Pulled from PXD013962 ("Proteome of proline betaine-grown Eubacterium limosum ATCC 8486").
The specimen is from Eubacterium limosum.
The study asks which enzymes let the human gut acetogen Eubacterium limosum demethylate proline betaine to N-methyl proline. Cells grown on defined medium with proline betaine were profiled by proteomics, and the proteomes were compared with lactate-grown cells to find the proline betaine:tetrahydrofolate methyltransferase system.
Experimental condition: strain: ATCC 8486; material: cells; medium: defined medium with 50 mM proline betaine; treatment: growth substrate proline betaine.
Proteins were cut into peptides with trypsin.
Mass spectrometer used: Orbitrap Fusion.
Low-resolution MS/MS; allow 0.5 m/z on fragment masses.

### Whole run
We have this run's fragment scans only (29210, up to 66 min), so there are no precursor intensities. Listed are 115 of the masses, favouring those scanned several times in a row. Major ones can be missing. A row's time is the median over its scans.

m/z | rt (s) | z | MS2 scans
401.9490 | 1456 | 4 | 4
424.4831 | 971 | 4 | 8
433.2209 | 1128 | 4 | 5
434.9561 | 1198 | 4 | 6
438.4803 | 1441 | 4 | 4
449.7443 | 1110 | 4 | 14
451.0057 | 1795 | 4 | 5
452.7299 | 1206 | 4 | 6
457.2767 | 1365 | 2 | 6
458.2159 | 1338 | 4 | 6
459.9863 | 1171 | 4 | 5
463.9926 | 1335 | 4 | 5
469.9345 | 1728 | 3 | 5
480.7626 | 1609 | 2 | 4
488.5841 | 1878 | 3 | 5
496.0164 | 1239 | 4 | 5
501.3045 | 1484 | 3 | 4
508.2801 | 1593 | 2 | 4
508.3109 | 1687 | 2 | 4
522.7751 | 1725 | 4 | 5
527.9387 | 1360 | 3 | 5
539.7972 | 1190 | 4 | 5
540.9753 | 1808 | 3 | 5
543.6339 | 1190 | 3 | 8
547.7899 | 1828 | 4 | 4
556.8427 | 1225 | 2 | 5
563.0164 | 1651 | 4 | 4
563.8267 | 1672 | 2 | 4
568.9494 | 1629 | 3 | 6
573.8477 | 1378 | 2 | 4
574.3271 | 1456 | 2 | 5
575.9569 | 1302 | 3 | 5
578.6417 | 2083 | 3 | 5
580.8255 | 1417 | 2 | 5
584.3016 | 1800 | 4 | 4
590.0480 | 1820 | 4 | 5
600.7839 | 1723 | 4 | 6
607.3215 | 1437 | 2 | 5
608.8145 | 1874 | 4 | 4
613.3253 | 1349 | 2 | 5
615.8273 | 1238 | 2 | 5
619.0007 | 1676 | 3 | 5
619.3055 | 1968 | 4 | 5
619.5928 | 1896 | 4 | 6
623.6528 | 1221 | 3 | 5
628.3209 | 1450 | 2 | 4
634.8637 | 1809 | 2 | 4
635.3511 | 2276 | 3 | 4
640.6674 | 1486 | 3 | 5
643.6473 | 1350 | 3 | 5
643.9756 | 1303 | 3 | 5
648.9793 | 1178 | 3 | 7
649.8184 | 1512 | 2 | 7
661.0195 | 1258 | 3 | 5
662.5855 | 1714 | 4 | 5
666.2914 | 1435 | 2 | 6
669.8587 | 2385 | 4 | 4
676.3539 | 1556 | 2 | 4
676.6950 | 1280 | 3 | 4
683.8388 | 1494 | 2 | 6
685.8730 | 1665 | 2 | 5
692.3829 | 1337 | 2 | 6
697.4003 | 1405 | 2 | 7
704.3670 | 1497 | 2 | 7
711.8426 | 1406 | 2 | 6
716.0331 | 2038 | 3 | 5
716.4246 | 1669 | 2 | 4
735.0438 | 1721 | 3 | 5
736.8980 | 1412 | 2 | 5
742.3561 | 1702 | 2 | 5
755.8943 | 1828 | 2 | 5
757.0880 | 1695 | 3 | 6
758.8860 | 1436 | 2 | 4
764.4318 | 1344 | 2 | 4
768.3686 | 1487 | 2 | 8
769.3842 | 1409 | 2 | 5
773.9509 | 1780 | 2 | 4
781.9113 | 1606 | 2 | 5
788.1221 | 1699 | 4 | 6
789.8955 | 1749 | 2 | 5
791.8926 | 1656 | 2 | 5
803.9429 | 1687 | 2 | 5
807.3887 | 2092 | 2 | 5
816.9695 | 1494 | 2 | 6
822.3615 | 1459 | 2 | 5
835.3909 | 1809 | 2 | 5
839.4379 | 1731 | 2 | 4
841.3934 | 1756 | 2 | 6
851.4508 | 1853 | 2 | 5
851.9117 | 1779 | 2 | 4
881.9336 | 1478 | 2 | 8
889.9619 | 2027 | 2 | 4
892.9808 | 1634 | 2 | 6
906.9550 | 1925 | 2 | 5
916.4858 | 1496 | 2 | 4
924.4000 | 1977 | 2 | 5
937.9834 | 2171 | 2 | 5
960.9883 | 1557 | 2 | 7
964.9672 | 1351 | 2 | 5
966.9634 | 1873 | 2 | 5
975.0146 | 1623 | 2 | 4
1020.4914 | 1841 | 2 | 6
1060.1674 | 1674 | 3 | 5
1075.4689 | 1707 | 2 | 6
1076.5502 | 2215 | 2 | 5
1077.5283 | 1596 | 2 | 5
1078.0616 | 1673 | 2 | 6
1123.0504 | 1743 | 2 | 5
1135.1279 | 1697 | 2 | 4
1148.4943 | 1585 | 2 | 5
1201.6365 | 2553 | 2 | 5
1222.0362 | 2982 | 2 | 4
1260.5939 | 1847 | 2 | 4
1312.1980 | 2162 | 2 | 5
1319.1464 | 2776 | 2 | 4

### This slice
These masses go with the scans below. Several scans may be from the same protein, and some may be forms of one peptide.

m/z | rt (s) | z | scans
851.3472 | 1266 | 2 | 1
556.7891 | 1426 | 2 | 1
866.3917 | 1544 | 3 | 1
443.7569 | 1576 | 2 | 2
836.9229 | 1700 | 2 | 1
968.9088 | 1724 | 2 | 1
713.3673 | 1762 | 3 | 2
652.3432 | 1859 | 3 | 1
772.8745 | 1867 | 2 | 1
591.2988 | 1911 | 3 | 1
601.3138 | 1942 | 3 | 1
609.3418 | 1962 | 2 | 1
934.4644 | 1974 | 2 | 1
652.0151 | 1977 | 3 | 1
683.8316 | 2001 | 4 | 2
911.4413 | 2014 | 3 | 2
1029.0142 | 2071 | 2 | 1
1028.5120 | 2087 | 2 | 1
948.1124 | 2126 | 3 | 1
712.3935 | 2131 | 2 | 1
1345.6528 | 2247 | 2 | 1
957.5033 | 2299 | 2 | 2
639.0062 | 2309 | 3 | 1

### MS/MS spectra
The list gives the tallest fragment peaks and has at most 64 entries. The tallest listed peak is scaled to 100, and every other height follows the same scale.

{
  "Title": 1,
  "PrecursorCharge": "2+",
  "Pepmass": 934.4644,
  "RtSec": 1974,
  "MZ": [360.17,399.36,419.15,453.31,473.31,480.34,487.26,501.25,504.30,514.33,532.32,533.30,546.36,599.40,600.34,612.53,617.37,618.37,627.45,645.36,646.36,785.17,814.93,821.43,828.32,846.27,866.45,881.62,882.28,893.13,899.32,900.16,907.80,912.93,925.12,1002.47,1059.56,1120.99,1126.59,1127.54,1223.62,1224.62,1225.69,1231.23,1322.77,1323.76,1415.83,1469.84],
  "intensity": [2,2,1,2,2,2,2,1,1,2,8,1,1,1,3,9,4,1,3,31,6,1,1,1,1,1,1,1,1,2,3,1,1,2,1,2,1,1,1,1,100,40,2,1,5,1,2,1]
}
Proposed peptides:
* ILGDFVPPYNAEVYDR [probable]
Source protein: Glutamyl-tRNA(Gln) amidotransferase subunit A (gatA, A0AAC9QVC8)
Annotation: b4 399.36; y3 453.31; y10^2 612.53; a6 617.37; b6-18 627.45; b6 645.36; b6 iso1 646.36; y7 866.45; y10 1223.62; y10 iso1 1224.62; y11 1322.77; y11 iso1 1323.76; b13 1415.83

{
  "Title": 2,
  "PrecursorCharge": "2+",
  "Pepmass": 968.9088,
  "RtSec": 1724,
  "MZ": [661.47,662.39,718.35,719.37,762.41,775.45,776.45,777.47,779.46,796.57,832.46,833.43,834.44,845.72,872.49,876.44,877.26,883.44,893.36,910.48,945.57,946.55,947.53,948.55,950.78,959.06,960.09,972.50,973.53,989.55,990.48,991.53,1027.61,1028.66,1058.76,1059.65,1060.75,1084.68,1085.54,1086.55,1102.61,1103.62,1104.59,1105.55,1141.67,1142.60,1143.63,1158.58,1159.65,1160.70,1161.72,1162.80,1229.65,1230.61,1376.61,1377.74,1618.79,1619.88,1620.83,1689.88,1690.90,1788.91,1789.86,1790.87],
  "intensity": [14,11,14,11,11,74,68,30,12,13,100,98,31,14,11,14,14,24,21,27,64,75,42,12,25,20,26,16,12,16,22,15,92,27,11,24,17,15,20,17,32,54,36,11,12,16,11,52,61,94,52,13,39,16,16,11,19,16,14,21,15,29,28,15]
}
Proposed peptides:
* ANMDEFAMGSSTENSAFK [secure]
Source protein: Glutamyl-tRNA(Gln) amidotransferase subunit A (gatA, A0AAC9QVC8)
Annotation: b7-17 762.41; b7 779.46; y7 796.57; y16^2 876.44; y8 883.44; b8-17 893.36; b8 910.48; prec-18^2 960.09; y10 1027.61; y10 iso1 1028.66; b11 or y11-17 1141.67; y11 1158.58; y12 1229.65; y12 iso1 1230.61; y13 1376.61; y13 iso1 1377.74

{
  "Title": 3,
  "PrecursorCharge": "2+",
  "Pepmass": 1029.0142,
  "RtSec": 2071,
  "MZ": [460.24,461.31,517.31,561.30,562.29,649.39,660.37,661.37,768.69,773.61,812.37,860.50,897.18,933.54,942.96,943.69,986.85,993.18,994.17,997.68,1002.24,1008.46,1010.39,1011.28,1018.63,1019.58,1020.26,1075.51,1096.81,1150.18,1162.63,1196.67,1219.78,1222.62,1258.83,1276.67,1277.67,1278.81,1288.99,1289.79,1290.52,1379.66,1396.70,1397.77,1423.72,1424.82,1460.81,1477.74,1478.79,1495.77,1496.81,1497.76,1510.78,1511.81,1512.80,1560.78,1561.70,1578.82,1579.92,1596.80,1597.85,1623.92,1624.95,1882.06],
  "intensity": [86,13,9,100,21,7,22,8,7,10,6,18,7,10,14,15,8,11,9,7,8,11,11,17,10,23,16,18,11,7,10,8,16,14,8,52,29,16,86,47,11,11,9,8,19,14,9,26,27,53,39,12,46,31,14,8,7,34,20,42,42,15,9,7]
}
Proposed peptides:
* FDGIISFGGSGGTSLVTPGMR with an M+1 precursor [secure]
Source protein: Uncharacterized protein (B2M23_05600, A0AAC9W5D8)
Annotation: y4 460.24; y4 iso1 461.31; y5 561.30; y5 iso1 562.29; y6 660.37; y6 iso1 661.37; y7 773.61; y17^2 812.37; y8 860.50; y10 1018.63; prec-18^2 1019.58; y11 1075.51; y12 1162.63; b13 1196.67; y14-18 1258.83; y14 1276.67; y14 iso1 1277.67; b15 1396.70; b15 iso1 1397.77; y15 1423.72; y15 iso1 1424.82; b16-18 1477.74; b16 1495.77; b16 iso1 1496.81; y16 1510.78; y16 iso1 1511.81; b17-18 1578.82; b17-18 iso1 1579.92; b17 1596.80; b17 iso1 1597.85; y17 1623.92; y17 iso1 1624.95; b20 1882.06

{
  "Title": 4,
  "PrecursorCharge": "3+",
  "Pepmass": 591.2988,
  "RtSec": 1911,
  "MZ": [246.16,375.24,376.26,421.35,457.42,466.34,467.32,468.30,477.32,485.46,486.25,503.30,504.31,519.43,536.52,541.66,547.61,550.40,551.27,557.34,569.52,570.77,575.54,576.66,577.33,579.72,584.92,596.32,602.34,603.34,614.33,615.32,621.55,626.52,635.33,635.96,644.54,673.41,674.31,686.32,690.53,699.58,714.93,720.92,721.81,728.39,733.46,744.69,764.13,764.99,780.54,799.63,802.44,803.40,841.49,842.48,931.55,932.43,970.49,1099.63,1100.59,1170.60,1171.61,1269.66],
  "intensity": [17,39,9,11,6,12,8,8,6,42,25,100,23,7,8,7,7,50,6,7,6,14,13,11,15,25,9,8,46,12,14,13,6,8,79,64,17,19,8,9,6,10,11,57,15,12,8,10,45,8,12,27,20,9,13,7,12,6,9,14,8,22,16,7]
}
Proposed peptides:
* VNATVENIEEAVQEAR [secure]
Source protein: Uncharacterized protein (B2M23_13120, A0AAC9W404)
Annotation: y2 246.16; y3 375.24; y3 iso1 376.26; b8^2 421.35; y8^2 466.34; b5 or b9^2 485.46; y4 503.30; y4 iso1 504.31; b10^2 550.40; y10^2 579.72; b6-18 596.32; y5 602.34; y5 iso1 603.34; b6 614.33; b12-18^2 626.52; b12^2 635.33; y11^2 644.54; y6 673.41; y6 iso1 674.31; b13-18^2 690.53; b13^2 699.58; b7 728.39; y13^2 744.69; b14^2 764.13; b15^2 799.63; y7 802.44; y7 iso1 803.40; b8 841.49; b8 iso1 842.48; y8 931.55; y8 iso1 932.43; b9 970.49; b10 1099.63; b10 iso1 1100.59; b11 1170.60; b11 iso1 1171.61; b12 1269.66

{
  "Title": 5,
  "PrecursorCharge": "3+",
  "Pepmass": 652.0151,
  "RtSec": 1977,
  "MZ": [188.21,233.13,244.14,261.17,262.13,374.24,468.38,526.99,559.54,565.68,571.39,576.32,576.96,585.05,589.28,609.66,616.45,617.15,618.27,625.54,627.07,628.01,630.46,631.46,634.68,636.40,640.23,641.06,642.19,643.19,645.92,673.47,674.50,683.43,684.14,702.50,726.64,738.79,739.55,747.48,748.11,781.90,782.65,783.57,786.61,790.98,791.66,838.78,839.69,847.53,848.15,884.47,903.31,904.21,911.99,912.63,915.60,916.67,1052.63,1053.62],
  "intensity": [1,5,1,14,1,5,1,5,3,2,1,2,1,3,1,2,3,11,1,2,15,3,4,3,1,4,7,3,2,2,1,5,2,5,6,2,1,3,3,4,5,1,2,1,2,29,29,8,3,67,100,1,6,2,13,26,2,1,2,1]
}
Proposed peptides:
* MELSQLTVHEINGLIEK [secure]
Source protein: Glutamyl-tRNA(Gln) amidotransferase subunit A (gatA, A0AAC9QVC8)
Annotation: a2 233.13; b2 261.17; b3 374.24; y9^2 526.99; y5 559.54; b10^2 585.05; y11^2 627.07; y6 673.47; y6 iso1 674.50; y12^2 683.43; y13^2 747.48; y14^2 790.98; y15^2 847.53; y16^2 911.99

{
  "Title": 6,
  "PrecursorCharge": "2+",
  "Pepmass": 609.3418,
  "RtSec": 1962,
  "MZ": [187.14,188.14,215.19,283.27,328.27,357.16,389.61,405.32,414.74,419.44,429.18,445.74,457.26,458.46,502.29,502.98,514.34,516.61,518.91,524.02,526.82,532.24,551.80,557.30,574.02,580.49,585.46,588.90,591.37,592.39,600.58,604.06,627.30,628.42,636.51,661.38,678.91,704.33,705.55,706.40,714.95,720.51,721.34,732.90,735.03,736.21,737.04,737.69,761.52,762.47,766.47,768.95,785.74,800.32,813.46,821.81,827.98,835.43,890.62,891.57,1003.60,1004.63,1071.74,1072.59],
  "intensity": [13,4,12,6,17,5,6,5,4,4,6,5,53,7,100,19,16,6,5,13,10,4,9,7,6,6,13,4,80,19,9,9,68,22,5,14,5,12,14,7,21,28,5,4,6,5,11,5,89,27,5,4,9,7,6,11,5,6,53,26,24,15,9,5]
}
Proposed peptides:
* DVLEGIPYALK [secure]
Source protein: Glutamyl-tRNA(Gln) amidotransferase subunit A (gatA, A0AAC9QVC8)
Annotation: a2 187.14; b2 215.19; b3 328.27; a4 429.18; b4 457.26; y9^2 502.29; b5 514.34; y10^2 551.80; y5 591.37; y5 iso1 592.39; prec-18^2 600.58; b6 627.30; b6 iso1 628.42; y7 761.52; y7 iso1 762.47; y8 890.62; y8 iso1 891.57; y9 1003.60; y9 iso1 1004.63; b10 1071.74; b10 iso1 1072.59

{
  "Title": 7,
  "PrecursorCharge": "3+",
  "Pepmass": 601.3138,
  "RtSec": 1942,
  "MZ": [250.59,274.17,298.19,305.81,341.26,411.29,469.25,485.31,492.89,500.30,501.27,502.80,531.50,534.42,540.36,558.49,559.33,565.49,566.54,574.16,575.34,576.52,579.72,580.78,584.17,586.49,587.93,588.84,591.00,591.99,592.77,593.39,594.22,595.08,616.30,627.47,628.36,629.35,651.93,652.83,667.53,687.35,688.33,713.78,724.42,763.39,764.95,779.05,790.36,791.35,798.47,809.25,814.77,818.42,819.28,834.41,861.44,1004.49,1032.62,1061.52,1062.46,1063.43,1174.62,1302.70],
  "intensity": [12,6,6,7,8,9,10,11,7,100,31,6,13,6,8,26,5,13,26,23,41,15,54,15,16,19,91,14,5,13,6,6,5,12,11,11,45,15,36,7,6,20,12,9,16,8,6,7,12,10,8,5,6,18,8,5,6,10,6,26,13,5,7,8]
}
Proposed peptides:
* IGVAQAFMGEGLQPEVR [secure]
Source protein: Glutamyl-tRNA(Gln) amidotransferase subunit A (gatA, A0AAC9QVC8)
Annotation: y4^2 250.59; y2 274.17; b4 341.26; b5 469.25; y9^2 492.89; y4 500.30; y4 iso1 501.27; b10^2 502.80; b11^2 531.50; b6 540.36; y10^2 558.49; b12^2 587.93; y5 628.36; y5 iso1 629.35; b13^2 651.93; y12^2 667.53; b7 687.35; y6-17 724.42; b15^2 764.95; y7 798.47; b8 818.42; b8 iso1 819.28; b10 1004.49; b11 1061.52; b11 iso1 1062.46; b12 1174.62; b13 1302.70

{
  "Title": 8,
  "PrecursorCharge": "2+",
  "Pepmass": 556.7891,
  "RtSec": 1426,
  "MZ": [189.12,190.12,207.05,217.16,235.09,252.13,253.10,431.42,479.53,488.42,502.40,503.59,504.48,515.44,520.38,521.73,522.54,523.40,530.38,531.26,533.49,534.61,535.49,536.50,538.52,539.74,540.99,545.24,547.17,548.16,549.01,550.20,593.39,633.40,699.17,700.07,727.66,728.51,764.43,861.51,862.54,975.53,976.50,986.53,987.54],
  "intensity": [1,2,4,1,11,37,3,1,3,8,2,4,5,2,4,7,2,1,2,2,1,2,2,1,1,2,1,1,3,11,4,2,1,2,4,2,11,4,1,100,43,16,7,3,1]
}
Proposed peptides:
* HNPMITLMR [secure]
Source protein: Uncharacterized protein (B2M23_05600, A0AAC9W5D8)
Annotation: b2-17 235.09; b2 252.13; y8^2 488.42; y4 520.38; y5 633.40; y7 861.51; y7 iso1 862.54; y8 975.53; y8 iso1 976.50

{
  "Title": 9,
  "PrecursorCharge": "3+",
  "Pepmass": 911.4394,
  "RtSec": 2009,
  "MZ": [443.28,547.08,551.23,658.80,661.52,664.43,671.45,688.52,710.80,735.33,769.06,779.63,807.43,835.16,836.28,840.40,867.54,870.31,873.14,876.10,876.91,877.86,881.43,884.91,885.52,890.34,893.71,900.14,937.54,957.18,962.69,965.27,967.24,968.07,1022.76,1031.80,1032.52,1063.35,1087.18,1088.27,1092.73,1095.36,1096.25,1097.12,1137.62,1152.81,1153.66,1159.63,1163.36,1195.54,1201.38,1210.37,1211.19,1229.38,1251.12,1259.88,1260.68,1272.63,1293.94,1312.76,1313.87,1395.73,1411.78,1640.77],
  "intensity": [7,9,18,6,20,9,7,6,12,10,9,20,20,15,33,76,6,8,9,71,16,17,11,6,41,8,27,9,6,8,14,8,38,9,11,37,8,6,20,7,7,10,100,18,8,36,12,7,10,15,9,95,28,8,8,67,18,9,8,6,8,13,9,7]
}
Proposed peptides:
* DVVDLEEFDLHVNDKEFAEAAAQK [secure]
Source protein: Uncharacterized protein (B2M23_05600, A0AAC9W5D8)
Annotation: y10^2 547.08; y12^2 661.52; y7 688.52; y13^2 710.80; y20^3 769.06; y14^2 779.63; y21^3 807.43; y15^2 836.28; y22^3 840.40; y23^3 873.14; b15-18^2 876.10; y16^2 893.71; y17^2 967.24; y18^2 1031.80; y19-18^2 1087.18; y10 1092.73; y19^2 1096.25; y20^2 1152.81; y21^2 1210.37; b22^2 1229.38; y22^2 1259.88; b23^2 1293.94; b11 1312.76; b12 1411.78; b14 1640.77

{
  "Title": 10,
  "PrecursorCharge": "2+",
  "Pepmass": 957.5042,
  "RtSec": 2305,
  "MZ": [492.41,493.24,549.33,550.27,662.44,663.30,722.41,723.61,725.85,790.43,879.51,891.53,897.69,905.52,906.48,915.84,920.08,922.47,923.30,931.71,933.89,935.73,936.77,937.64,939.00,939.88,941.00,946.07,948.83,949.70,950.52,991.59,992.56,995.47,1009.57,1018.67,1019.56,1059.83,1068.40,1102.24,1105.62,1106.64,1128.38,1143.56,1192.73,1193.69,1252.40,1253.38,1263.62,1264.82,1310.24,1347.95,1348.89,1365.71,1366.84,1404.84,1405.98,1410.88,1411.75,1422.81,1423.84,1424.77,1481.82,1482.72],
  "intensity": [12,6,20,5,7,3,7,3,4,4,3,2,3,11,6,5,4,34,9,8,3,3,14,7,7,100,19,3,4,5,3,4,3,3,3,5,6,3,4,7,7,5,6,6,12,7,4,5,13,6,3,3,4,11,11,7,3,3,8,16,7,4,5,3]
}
Proposed peptides:
* YGLVAFASSLDQIGPFTK [secure]
Source protein: Glutamyl-tRNA(Gln) amidotransferase subunit A (gatA, A0AAC9QVC8)
Annotation: y4 492.41; y5 549.33; y5 iso1 550.27; y6 662.44; y6 iso1 663.30; b7 722.41; b7 iso1 723.61; y7 790.43; y8 905.52; y8 iso1 906.48; b10-18 991.59; b10 1009.57; y9 1018.67; y10 1105.62; y11 1192.73; y11 iso1 1193.69; y12 1263.62; y12 iso1 1264.82; b13 1365.71; b13 iso1 1366.84; b14-18 1404.84; b14-18 iso1 1405.98; y13 1410.88; b14 1422.81; b14 iso1 1423.84; y14 1481.82; y14 iso1 1482.72

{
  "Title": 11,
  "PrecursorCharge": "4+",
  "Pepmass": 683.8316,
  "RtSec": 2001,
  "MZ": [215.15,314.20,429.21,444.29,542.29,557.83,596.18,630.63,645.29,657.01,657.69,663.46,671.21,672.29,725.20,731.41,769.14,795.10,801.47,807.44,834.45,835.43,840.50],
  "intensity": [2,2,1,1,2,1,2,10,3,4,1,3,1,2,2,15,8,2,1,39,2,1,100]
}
Same neutral mass as scan 9, in a different charge state and at about the same time. Recurring here: that scan's y20^3, y21^3 and y22^3.
Proposed peptides:
* DVVDLEEFDLHVNDKEFAEAAAQK [probable]
Source protein: Uncharacterized protein (B2M23_05600, A0AAC9W5D8)
Annotation: b2 215.15; b3 314.20; b4 429.21; b5 542.29; y17^3 645.29; b11^2 657.01; y19^3 731.41; y20^3 769.14; y21^3 807.44; y22^3 840.50

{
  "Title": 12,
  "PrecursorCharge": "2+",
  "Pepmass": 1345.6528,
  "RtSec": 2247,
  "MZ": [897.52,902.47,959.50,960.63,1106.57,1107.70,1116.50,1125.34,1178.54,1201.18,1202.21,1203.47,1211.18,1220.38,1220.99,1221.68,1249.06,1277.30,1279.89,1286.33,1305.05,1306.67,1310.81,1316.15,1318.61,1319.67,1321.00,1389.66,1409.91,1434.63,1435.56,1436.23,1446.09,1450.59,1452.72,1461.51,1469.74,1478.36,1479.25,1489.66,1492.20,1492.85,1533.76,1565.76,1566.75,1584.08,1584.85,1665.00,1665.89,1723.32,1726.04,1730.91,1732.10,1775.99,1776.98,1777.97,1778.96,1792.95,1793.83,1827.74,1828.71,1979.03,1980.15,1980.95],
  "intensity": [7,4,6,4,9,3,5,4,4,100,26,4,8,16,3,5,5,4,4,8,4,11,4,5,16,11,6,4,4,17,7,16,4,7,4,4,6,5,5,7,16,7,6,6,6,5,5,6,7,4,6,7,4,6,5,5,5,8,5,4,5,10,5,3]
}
Proposed peptides:
* MGVPQVVSVGAVDMVNFGPMDSVPEK with an M+1 precursor [probable]
Source protein: Uncharacterized protein (B2M23_05600, A0AAC9W5D8)
Annotation: b9 897.52; y8 902.47; y9 959.50; y9 iso1 960.63; y10 1106.57; y23^2 1201.18; b13-18 1221.68; y12 1319.67; b15-17 1452.72; b15 1469.74; b16-17 1566.75; b17 1730.91; b17 iso1 1732.10; y17 1792.95; y17 iso1 1793.83; y19 1979.03; y19 iso1 1980.15

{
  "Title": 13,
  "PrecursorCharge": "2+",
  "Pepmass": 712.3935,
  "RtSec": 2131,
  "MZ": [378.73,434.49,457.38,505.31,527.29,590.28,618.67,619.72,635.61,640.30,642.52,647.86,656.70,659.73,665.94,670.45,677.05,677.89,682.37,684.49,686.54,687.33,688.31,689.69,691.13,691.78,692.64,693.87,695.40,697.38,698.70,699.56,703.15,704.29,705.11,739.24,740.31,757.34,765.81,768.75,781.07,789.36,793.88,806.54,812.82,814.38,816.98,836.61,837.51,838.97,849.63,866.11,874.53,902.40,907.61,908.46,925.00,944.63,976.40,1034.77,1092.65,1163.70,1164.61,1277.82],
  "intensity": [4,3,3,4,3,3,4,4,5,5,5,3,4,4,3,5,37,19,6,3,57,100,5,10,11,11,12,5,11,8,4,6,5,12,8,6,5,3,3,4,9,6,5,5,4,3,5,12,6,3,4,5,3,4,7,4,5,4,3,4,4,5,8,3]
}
Proposed peptides:
* IFANAAFAIAGMVK [probable]
Source protein: Uncharacterized protein (B2M23_05600, A0AAC9W5D8)
Annotation: y4 434.49; y5 505.31; y6 618.67; y7 689.69; b8 806.54; y8 836.61; y8 iso1 837.51; y9 907.61; y9 iso1 908.46; y11 1092.65; y12 1163.70; b13 1277.82

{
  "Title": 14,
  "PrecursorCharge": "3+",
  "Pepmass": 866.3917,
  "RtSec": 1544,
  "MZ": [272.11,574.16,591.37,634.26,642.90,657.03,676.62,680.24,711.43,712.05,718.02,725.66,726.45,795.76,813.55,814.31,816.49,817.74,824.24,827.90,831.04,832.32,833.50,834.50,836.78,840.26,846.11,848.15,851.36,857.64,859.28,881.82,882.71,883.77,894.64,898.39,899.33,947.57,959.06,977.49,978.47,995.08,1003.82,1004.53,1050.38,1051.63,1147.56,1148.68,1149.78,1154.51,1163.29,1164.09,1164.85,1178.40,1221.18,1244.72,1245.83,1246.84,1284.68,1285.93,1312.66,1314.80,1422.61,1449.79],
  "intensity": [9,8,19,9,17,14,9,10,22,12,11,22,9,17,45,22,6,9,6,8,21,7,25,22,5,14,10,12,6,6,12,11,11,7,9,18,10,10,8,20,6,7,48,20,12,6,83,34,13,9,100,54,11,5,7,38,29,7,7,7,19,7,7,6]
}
Proposed peptides: unidentified

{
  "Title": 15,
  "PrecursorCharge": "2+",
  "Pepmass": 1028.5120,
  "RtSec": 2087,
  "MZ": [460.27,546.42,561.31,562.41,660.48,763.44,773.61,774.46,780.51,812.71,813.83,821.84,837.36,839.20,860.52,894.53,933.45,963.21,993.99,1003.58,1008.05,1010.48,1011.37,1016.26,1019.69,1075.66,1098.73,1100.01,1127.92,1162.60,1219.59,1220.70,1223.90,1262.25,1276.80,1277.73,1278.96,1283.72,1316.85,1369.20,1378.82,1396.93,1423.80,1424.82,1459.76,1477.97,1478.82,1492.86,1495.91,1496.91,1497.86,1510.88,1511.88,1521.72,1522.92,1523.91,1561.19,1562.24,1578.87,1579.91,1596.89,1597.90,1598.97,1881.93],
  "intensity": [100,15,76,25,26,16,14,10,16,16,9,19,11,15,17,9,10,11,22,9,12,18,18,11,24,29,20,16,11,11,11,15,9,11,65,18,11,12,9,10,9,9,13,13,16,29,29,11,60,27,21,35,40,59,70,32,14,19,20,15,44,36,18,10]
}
Proposed peptides:
* FDGIISFGGSGGTSLVTPGMR [secure]
Source protein: Uncharacterized protein (B2M23_05600, A0AAC9W5D8)
Annotation: y4 460.27; b5 546.42; y5 561.31; y5 iso1 562.41; y6 660.48; y7 773.61; b7 780.51; y17^2 812.71; b8 837.36; y8 860.52; b9 894.53; prec-18^2 1019.69; y11 1075.66; y12 1162.60; y13 1219.59; y14 1276.80; y14 iso1 1277.73; b14 1283.72; b15-18 1378.82; b15 1396.93; y15 1423.80; y15 iso1 1424.82; b16-18 1477.97; b16-18 iso1 1478.82; y16-18 1492.86; b16 1495.91; b16 iso1 1496.91; y16 1510.88; y16 iso1 1511.88; b17-18 1578.87; b17-18 iso1 1579.91; b17 1596.89; b17 iso1 1597.90; b20 1881.93

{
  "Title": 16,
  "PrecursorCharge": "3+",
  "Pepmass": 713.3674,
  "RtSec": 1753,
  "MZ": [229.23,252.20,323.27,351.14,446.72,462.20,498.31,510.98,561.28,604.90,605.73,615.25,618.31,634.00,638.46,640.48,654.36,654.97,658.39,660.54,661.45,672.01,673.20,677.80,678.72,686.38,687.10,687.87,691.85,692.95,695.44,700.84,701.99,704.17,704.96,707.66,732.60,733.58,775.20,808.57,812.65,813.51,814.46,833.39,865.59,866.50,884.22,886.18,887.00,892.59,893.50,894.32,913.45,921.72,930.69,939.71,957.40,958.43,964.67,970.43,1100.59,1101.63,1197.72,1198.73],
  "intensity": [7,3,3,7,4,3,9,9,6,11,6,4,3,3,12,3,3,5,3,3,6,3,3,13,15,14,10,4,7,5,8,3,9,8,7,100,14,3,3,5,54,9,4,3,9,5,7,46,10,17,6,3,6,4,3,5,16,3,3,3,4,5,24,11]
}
Proposed peptides:
* QPAAFC(+57.02)GVVGMKPTYGLVSR [secure]
Source protein: Glutamyl-tRNA(Gln) amidotransferase subunit A (gatA, A0AAC9QVC8)
Annotation: b4-17 351.14; b5-17 498.31; y9^2 510.98; y11^2 604.90; y18^3 638.46; y12^2 654.36; prec-18^3 707.66; y14^2 732.60; y15^2 812.65; y16^2 886.18; y8 892.59; y8 iso1 893.50; y17^2 921.72; y18^2 957.40

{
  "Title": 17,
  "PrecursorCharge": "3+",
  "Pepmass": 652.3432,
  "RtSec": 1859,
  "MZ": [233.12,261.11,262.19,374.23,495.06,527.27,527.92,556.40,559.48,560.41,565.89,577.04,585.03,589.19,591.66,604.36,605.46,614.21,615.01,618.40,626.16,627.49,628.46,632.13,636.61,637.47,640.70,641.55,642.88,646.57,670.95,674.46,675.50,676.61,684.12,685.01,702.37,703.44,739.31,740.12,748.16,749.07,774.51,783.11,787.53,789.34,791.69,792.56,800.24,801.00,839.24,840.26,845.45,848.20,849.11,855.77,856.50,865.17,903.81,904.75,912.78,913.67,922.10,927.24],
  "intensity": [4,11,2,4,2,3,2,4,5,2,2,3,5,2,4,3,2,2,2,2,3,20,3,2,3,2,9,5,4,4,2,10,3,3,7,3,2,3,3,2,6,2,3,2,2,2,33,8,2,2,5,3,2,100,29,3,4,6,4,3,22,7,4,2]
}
Relative to scan 5, the neutral mass is about 0.98 Da heavier. Recurring here: that scan's b2, b3, b10^2, y5 and y11^2.
Proposed peptides:
* MELSQLTVHEIN(+0.98)GLIEK [probable]
Source protein: Glutamyl-tRNA(Gln) amidotransferase subunit A (gatA, A0AAC9QVC8)
Annotation: a2 233.12; b2 261.11; b3 374.23; y5 559.48; y5 iso1 560.41; y10^2 577.04; b10^2 585.03; y11^2 627.49; y6 674.46; y6 iso1 675.50; y12^2 684.12; b6 702.37; y13^2 748.16; y7 787.53; y14^2 791.69; y15^2 848.20; y16^2 912.78

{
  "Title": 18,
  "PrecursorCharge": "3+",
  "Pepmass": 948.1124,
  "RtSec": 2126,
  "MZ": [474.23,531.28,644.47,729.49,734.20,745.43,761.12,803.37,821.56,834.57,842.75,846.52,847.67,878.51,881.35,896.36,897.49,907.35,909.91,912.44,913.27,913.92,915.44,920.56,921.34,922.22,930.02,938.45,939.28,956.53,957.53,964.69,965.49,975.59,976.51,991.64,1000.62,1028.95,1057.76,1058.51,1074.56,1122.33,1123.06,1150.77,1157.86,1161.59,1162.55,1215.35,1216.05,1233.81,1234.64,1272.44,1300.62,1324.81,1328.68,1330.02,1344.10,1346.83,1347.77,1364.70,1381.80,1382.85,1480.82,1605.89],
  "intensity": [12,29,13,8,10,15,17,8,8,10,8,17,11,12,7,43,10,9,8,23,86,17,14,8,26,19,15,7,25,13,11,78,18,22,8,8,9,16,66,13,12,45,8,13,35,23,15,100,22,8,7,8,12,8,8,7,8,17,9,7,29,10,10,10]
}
Proposed peptides:
* GVSGIDAEGEPFYGPEEDKMLFDAIR [probable]
Source protein: Uncharacterized protein (B2M23_05600, A0AAC9W5D8)
Annotation: y4 474.23; b8 729.49; y6 734.20; y13^2 761.12; b16^2 803.37; y14^2 842.75; y24^3 896.36; b10 915.44; y16^2 964.69; y8-18 975.59; y17^2 1028.95; y18^2 1057.76; y19^2 1122.33; y20^2 1157.86; y21^2 1215.35; b23-18^2 1233.81; y24^2 1344.10; b16 1605.89

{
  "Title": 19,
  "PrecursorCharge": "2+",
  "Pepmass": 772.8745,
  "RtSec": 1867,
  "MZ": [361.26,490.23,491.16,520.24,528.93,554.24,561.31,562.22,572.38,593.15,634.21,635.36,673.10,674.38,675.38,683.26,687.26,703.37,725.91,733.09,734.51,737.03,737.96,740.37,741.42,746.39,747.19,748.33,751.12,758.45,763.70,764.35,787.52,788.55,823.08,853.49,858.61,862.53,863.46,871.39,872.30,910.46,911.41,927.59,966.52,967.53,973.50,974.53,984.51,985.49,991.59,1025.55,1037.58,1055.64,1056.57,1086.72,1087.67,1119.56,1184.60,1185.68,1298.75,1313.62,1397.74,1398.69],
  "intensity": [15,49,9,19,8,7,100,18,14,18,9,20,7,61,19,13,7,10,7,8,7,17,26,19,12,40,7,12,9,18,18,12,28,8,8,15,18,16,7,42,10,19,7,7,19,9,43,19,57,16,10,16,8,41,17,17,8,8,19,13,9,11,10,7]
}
Proposed peptides:
* EAEELDALIAEEGR [secure]
Source protein: Glutamyl-tRNA(Gln) amidotransferase subunit A (gatA, A0AAC9QVC8)
Annotation: y3 361.26; y4 490.23; y4 iso1 491.16; b5-18 554.24; y5 561.31; y5 iso1 562.22; b5 572.38; y12^2 673.10; y6 674.38; y6 iso1 675.38; b6 687.26; b7-18 740.37; b7 758.45; y7 787.52; y7 iso1 788.55; b8-18 853.49; y8 858.61; b8 871.39; b8 iso1 872.30; b9-18 966.52; b9-18 iso1 967.53; y9 973.50; y9 iso1 974.53; b9 984.51; b9 iso1 985.49; b10-18 1037.58; b10 1055.64; b10 iso1 1056.57; y10 1086.72; y10 iso1 1087.67; b11 1184.60; b11 iso1 1185.68; b12 1313.62; y13-18 1397.74

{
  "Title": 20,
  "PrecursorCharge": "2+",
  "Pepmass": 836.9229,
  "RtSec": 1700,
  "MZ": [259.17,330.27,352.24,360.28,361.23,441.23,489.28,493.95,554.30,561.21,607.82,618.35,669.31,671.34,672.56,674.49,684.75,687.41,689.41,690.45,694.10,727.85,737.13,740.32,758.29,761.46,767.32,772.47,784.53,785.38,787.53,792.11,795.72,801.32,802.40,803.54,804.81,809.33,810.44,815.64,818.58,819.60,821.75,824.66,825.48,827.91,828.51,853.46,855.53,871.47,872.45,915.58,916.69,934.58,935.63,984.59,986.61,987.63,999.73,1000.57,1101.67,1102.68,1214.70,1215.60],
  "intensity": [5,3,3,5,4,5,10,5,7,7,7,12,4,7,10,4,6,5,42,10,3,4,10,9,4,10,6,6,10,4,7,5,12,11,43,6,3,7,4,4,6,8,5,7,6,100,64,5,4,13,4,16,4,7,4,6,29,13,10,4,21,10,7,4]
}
Against scan 19, this peptide measures about 128.10 Da heavier. Recurring here: that scan's b6, b7, b8 and b9. Shifted by that mass: that scan's y3 to 489.28 (y4 here), y4 to 618.35 (y5 here), y5 to 689.41 (y6 here), y6 to 802.40 (y7 here), y7 to 915.58 (y8 here).
Proposed peptides:
* EAEELDALIAEEGRK [secure]
Source protein: Glutamyl-tRNA(Gln) amidotransferase subunit A (gatA, A0AAC9QVC8)
Annotation: b3 330.27; y3 360.28; b4-18 441.23; y4 489.28; y9^2 493.95; b5-18 554.30; y5 618.35; b6-18 669.31; y6-18 671.34; y12^2 672.56; b6 687.41; y6 689.41; y6 iso1 690.45; y13^2 737.13; b7-18 740.32; b7 758.29; y14^2 772.47; y7-18 784.53; y7 802.40; y7 iso1 803.54; prec-18^2 827.91; b8-18 853.46; b8 871.47; b8 iso1 872.45; y8 915.58; y8 iso1 916.69; b9 984.59; y9 986.61; y9 iso1 987.63; y10 1101.67; y10 iso1 1102.68; y11 1214.70; y11 iso1 1215.60

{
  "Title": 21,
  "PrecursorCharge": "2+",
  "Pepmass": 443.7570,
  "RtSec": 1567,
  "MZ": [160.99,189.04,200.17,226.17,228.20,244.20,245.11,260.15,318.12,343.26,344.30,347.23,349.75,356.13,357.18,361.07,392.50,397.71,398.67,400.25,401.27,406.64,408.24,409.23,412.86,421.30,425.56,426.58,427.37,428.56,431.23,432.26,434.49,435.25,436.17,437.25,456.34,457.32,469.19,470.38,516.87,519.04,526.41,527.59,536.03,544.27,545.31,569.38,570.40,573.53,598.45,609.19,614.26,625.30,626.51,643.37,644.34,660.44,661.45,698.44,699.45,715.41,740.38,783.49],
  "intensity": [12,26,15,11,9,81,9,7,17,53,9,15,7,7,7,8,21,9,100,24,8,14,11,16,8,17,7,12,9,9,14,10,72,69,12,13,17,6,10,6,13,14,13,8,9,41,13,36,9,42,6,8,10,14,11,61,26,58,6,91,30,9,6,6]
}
Proposed peptides:
* GMEILVPK [secure]
Source protein: Uncharacterized protein (B2M23_05600, A0AAC9W5D8)
Annotation: b2 189.04; y2-18 226.17; y2 244.20; b3 318.12; y3 343.26; y6^2 349.75; b4 431.23; prec-18^2 434.49; y4 456.34; y4 iso1 457.32; b5 544.27; b5 iso1 545.31; y5 569.38; y5 iso1 570.40; b6-18 625.30; b6 643.37; b6 iso1 644.34; y6 698.44; y6 iso1 699.45; b7 740.38

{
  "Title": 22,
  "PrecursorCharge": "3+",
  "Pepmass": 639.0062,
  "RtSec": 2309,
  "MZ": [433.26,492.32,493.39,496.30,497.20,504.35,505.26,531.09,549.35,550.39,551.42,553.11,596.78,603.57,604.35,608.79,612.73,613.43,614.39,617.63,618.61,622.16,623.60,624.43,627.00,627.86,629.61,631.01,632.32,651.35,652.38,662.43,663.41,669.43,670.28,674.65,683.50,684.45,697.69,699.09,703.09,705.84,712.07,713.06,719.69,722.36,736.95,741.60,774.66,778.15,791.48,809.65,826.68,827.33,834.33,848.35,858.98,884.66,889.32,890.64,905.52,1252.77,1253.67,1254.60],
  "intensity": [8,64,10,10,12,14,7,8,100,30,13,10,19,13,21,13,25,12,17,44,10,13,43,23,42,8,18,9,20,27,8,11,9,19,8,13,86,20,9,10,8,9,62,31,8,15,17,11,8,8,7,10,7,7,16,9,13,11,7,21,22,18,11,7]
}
Proposed peptides:
* YGLVAFASSLDQIGPFTK with an M+1 precursor [secure]
Source protein: Glutamyl-tRNA(Gln) amidotransferase subunit A (gatA, A0AAC9QVC8)
Annotation: b4 433.26; y4 492.32; y4 iso1 493.39; b10-18^2 496.30; b5 504.35; y5 549.35; y5 iso1 550.39; y11^2 596.78; y12-18^2 623.60; b12^2 627.00; y12^2 632.32; b6 651.35; b6 iso1 652.38; y6 662.43; b13^2 683.50; b14-18^2 703.09; y13^2 705.84; b14^2 712.07; b7 722.36; y14^2 741.60; b17^2 884.66; y8 905.52; b12 1252.77; b12 iso1 1253.67

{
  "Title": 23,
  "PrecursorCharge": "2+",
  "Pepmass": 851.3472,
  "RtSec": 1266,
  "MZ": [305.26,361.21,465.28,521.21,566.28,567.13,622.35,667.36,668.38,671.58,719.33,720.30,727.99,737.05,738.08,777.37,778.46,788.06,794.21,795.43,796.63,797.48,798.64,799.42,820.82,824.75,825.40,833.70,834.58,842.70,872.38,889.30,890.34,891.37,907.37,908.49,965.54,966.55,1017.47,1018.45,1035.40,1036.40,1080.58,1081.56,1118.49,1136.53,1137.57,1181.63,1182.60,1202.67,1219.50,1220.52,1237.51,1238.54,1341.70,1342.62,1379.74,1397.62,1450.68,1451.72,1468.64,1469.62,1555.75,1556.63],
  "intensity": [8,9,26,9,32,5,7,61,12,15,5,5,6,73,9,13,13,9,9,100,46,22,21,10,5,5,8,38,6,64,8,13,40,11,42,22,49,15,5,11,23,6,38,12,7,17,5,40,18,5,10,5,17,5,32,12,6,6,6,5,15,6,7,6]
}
Proposed peptides:
* DNMC(+57.02)TDGIQTTC(+57.02)ASK [secure]
Source protein: Glutamyl-tRNA(Gln) amidotransferase subunit A (gatA, A0AAC9QVC8)
Annotation: y3 305.26; b3 361.21; y4 465.28; b4 521.21; y5 566.28; y5 iso1 567.13; b5 622.35; y6 667.36; y6 iso1 668.38; y12^2 671.58; b6-18 719.33; b6-17 720.30; y13-18^2 727.99; y13^2 737.05; y7-18 or b7-17 777.37; b7 794.21; y7 795.43; y7 iso1 796.63; prec-18^2 842.70; b8-18 889.30; b8-17 890.34; b8-17 iso1 891.37; b8 907.37; y8 908.49; y9 965.54; y9 iso1 966.55; b9-18 1017.47; b9-17 1018.45; b9 1035.40; b9 iso1 1036.40; y10 1080.58; y10 iso1 1081.56; b10-18 1118.49; b10 1136.53; b10 iso1 1137.57; y11 1181.63; y11 iso1 1182.60; b11-18 1219.50; b11 1237.51; b11 iso1 1238.54; y12 1341.70; y12 iso1 1342.62; b12 1397.62; b13-18 1450.68; b13 1468.64; b13 iso1 1469.62; b14 1555.75; b14 iso1 1556.63

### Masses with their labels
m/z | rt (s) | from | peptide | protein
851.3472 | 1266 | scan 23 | DNMC(+57.02)TDGIQTTC(+57.02)ASK | gatA
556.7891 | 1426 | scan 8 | HNPMITLMR | Uncharacterized protein (A0AAC9W5D8)
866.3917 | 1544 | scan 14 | not assigned | -
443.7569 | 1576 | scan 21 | GMEILVPK | Uncharacterized protein (A0AAC9W5D8)
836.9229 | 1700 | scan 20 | EAEELDALIAEEGRK | gatA
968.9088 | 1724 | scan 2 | ANMDEFAMGSSTENSAFK | gatA
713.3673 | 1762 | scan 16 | QPAAFC(+57.02)GVVGMKPTYGLVSR | gatA
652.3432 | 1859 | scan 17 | MELSQLTVHEIN(+0.98)GLIEK | gatA
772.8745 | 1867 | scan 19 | EAEELDALIAEEGR | gatA
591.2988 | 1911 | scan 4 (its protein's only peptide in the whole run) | VNATVENIEEAVQEAR | Uncharacterized protein (A0AAC9W404) (rests on one peptide)
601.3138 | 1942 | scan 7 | IGVAQAFMGEGLQPEVR | gatA
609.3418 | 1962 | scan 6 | DVLEGIPYALK | gatA
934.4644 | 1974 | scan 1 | ILGDFVPPYNAEVYDR | gatA
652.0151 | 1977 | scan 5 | MELSQLTVHEINGLIEK | gatA
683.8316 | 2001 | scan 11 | DVVDLEEFDLHVNDKEFAEAAAQK | Uncharacterized protein (A0AAC9W5D8)
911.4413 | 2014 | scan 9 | DVVDLEEFDLHVNDKEFAEAAAQK | Uncharacterized protein (A0AAC9W5D8)
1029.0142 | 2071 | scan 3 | FDGIISFGGSGGTSLVTPGMR with an M+1 precursor | Uncharacterized protein (A0AAC9W5D8)
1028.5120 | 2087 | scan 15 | FDGIISFGGSGGTSLVTPGMR | Uncharacterized protein (A0AAC9W5D8)
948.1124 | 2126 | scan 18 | GVSGIDAEGEPFYGPEEDKMLFDAIR | Uncharacterized protein (A0AAC9W5D8)
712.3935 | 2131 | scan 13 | IFANAAFAIAGMVK | Uncharacterized protein (A0AAC9W5D8)
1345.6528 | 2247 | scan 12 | MGVPQVVSVGAVDMVNFGPMDSVPEK with an M+1 precursor | Uncharacterized protein (A0AAC9W5D8)
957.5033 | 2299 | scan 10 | YGLVAFASSLDQIGPFTK | gatA
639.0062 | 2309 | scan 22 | YGLVAFASSLDQIGPFTK with an M+1 precursor | gatA

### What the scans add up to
- Scans 1, 2, 5, 6, 7, 10, 16, 17, 19, 20, 22 and 23: 10 peptides of Glutamyl-tRNA(Gln) amidotransferase subunit A (gatA, A0AAC9QVC8). These scans cover residues 1-17, 54-110, 122-139, 181-218 and 261-277 of its 487 residues.
- Scans 3, 8, 9, 11, 12, 13, 15, 18 and 21: 7 peptides of Uncharacterized protein (B2M23_05600, A0AAC9W5D8). These scans cover residues 79-86, 93-113, 160-173, 267-292, 301-309, 341-366 and 372-395 of its 404 residues.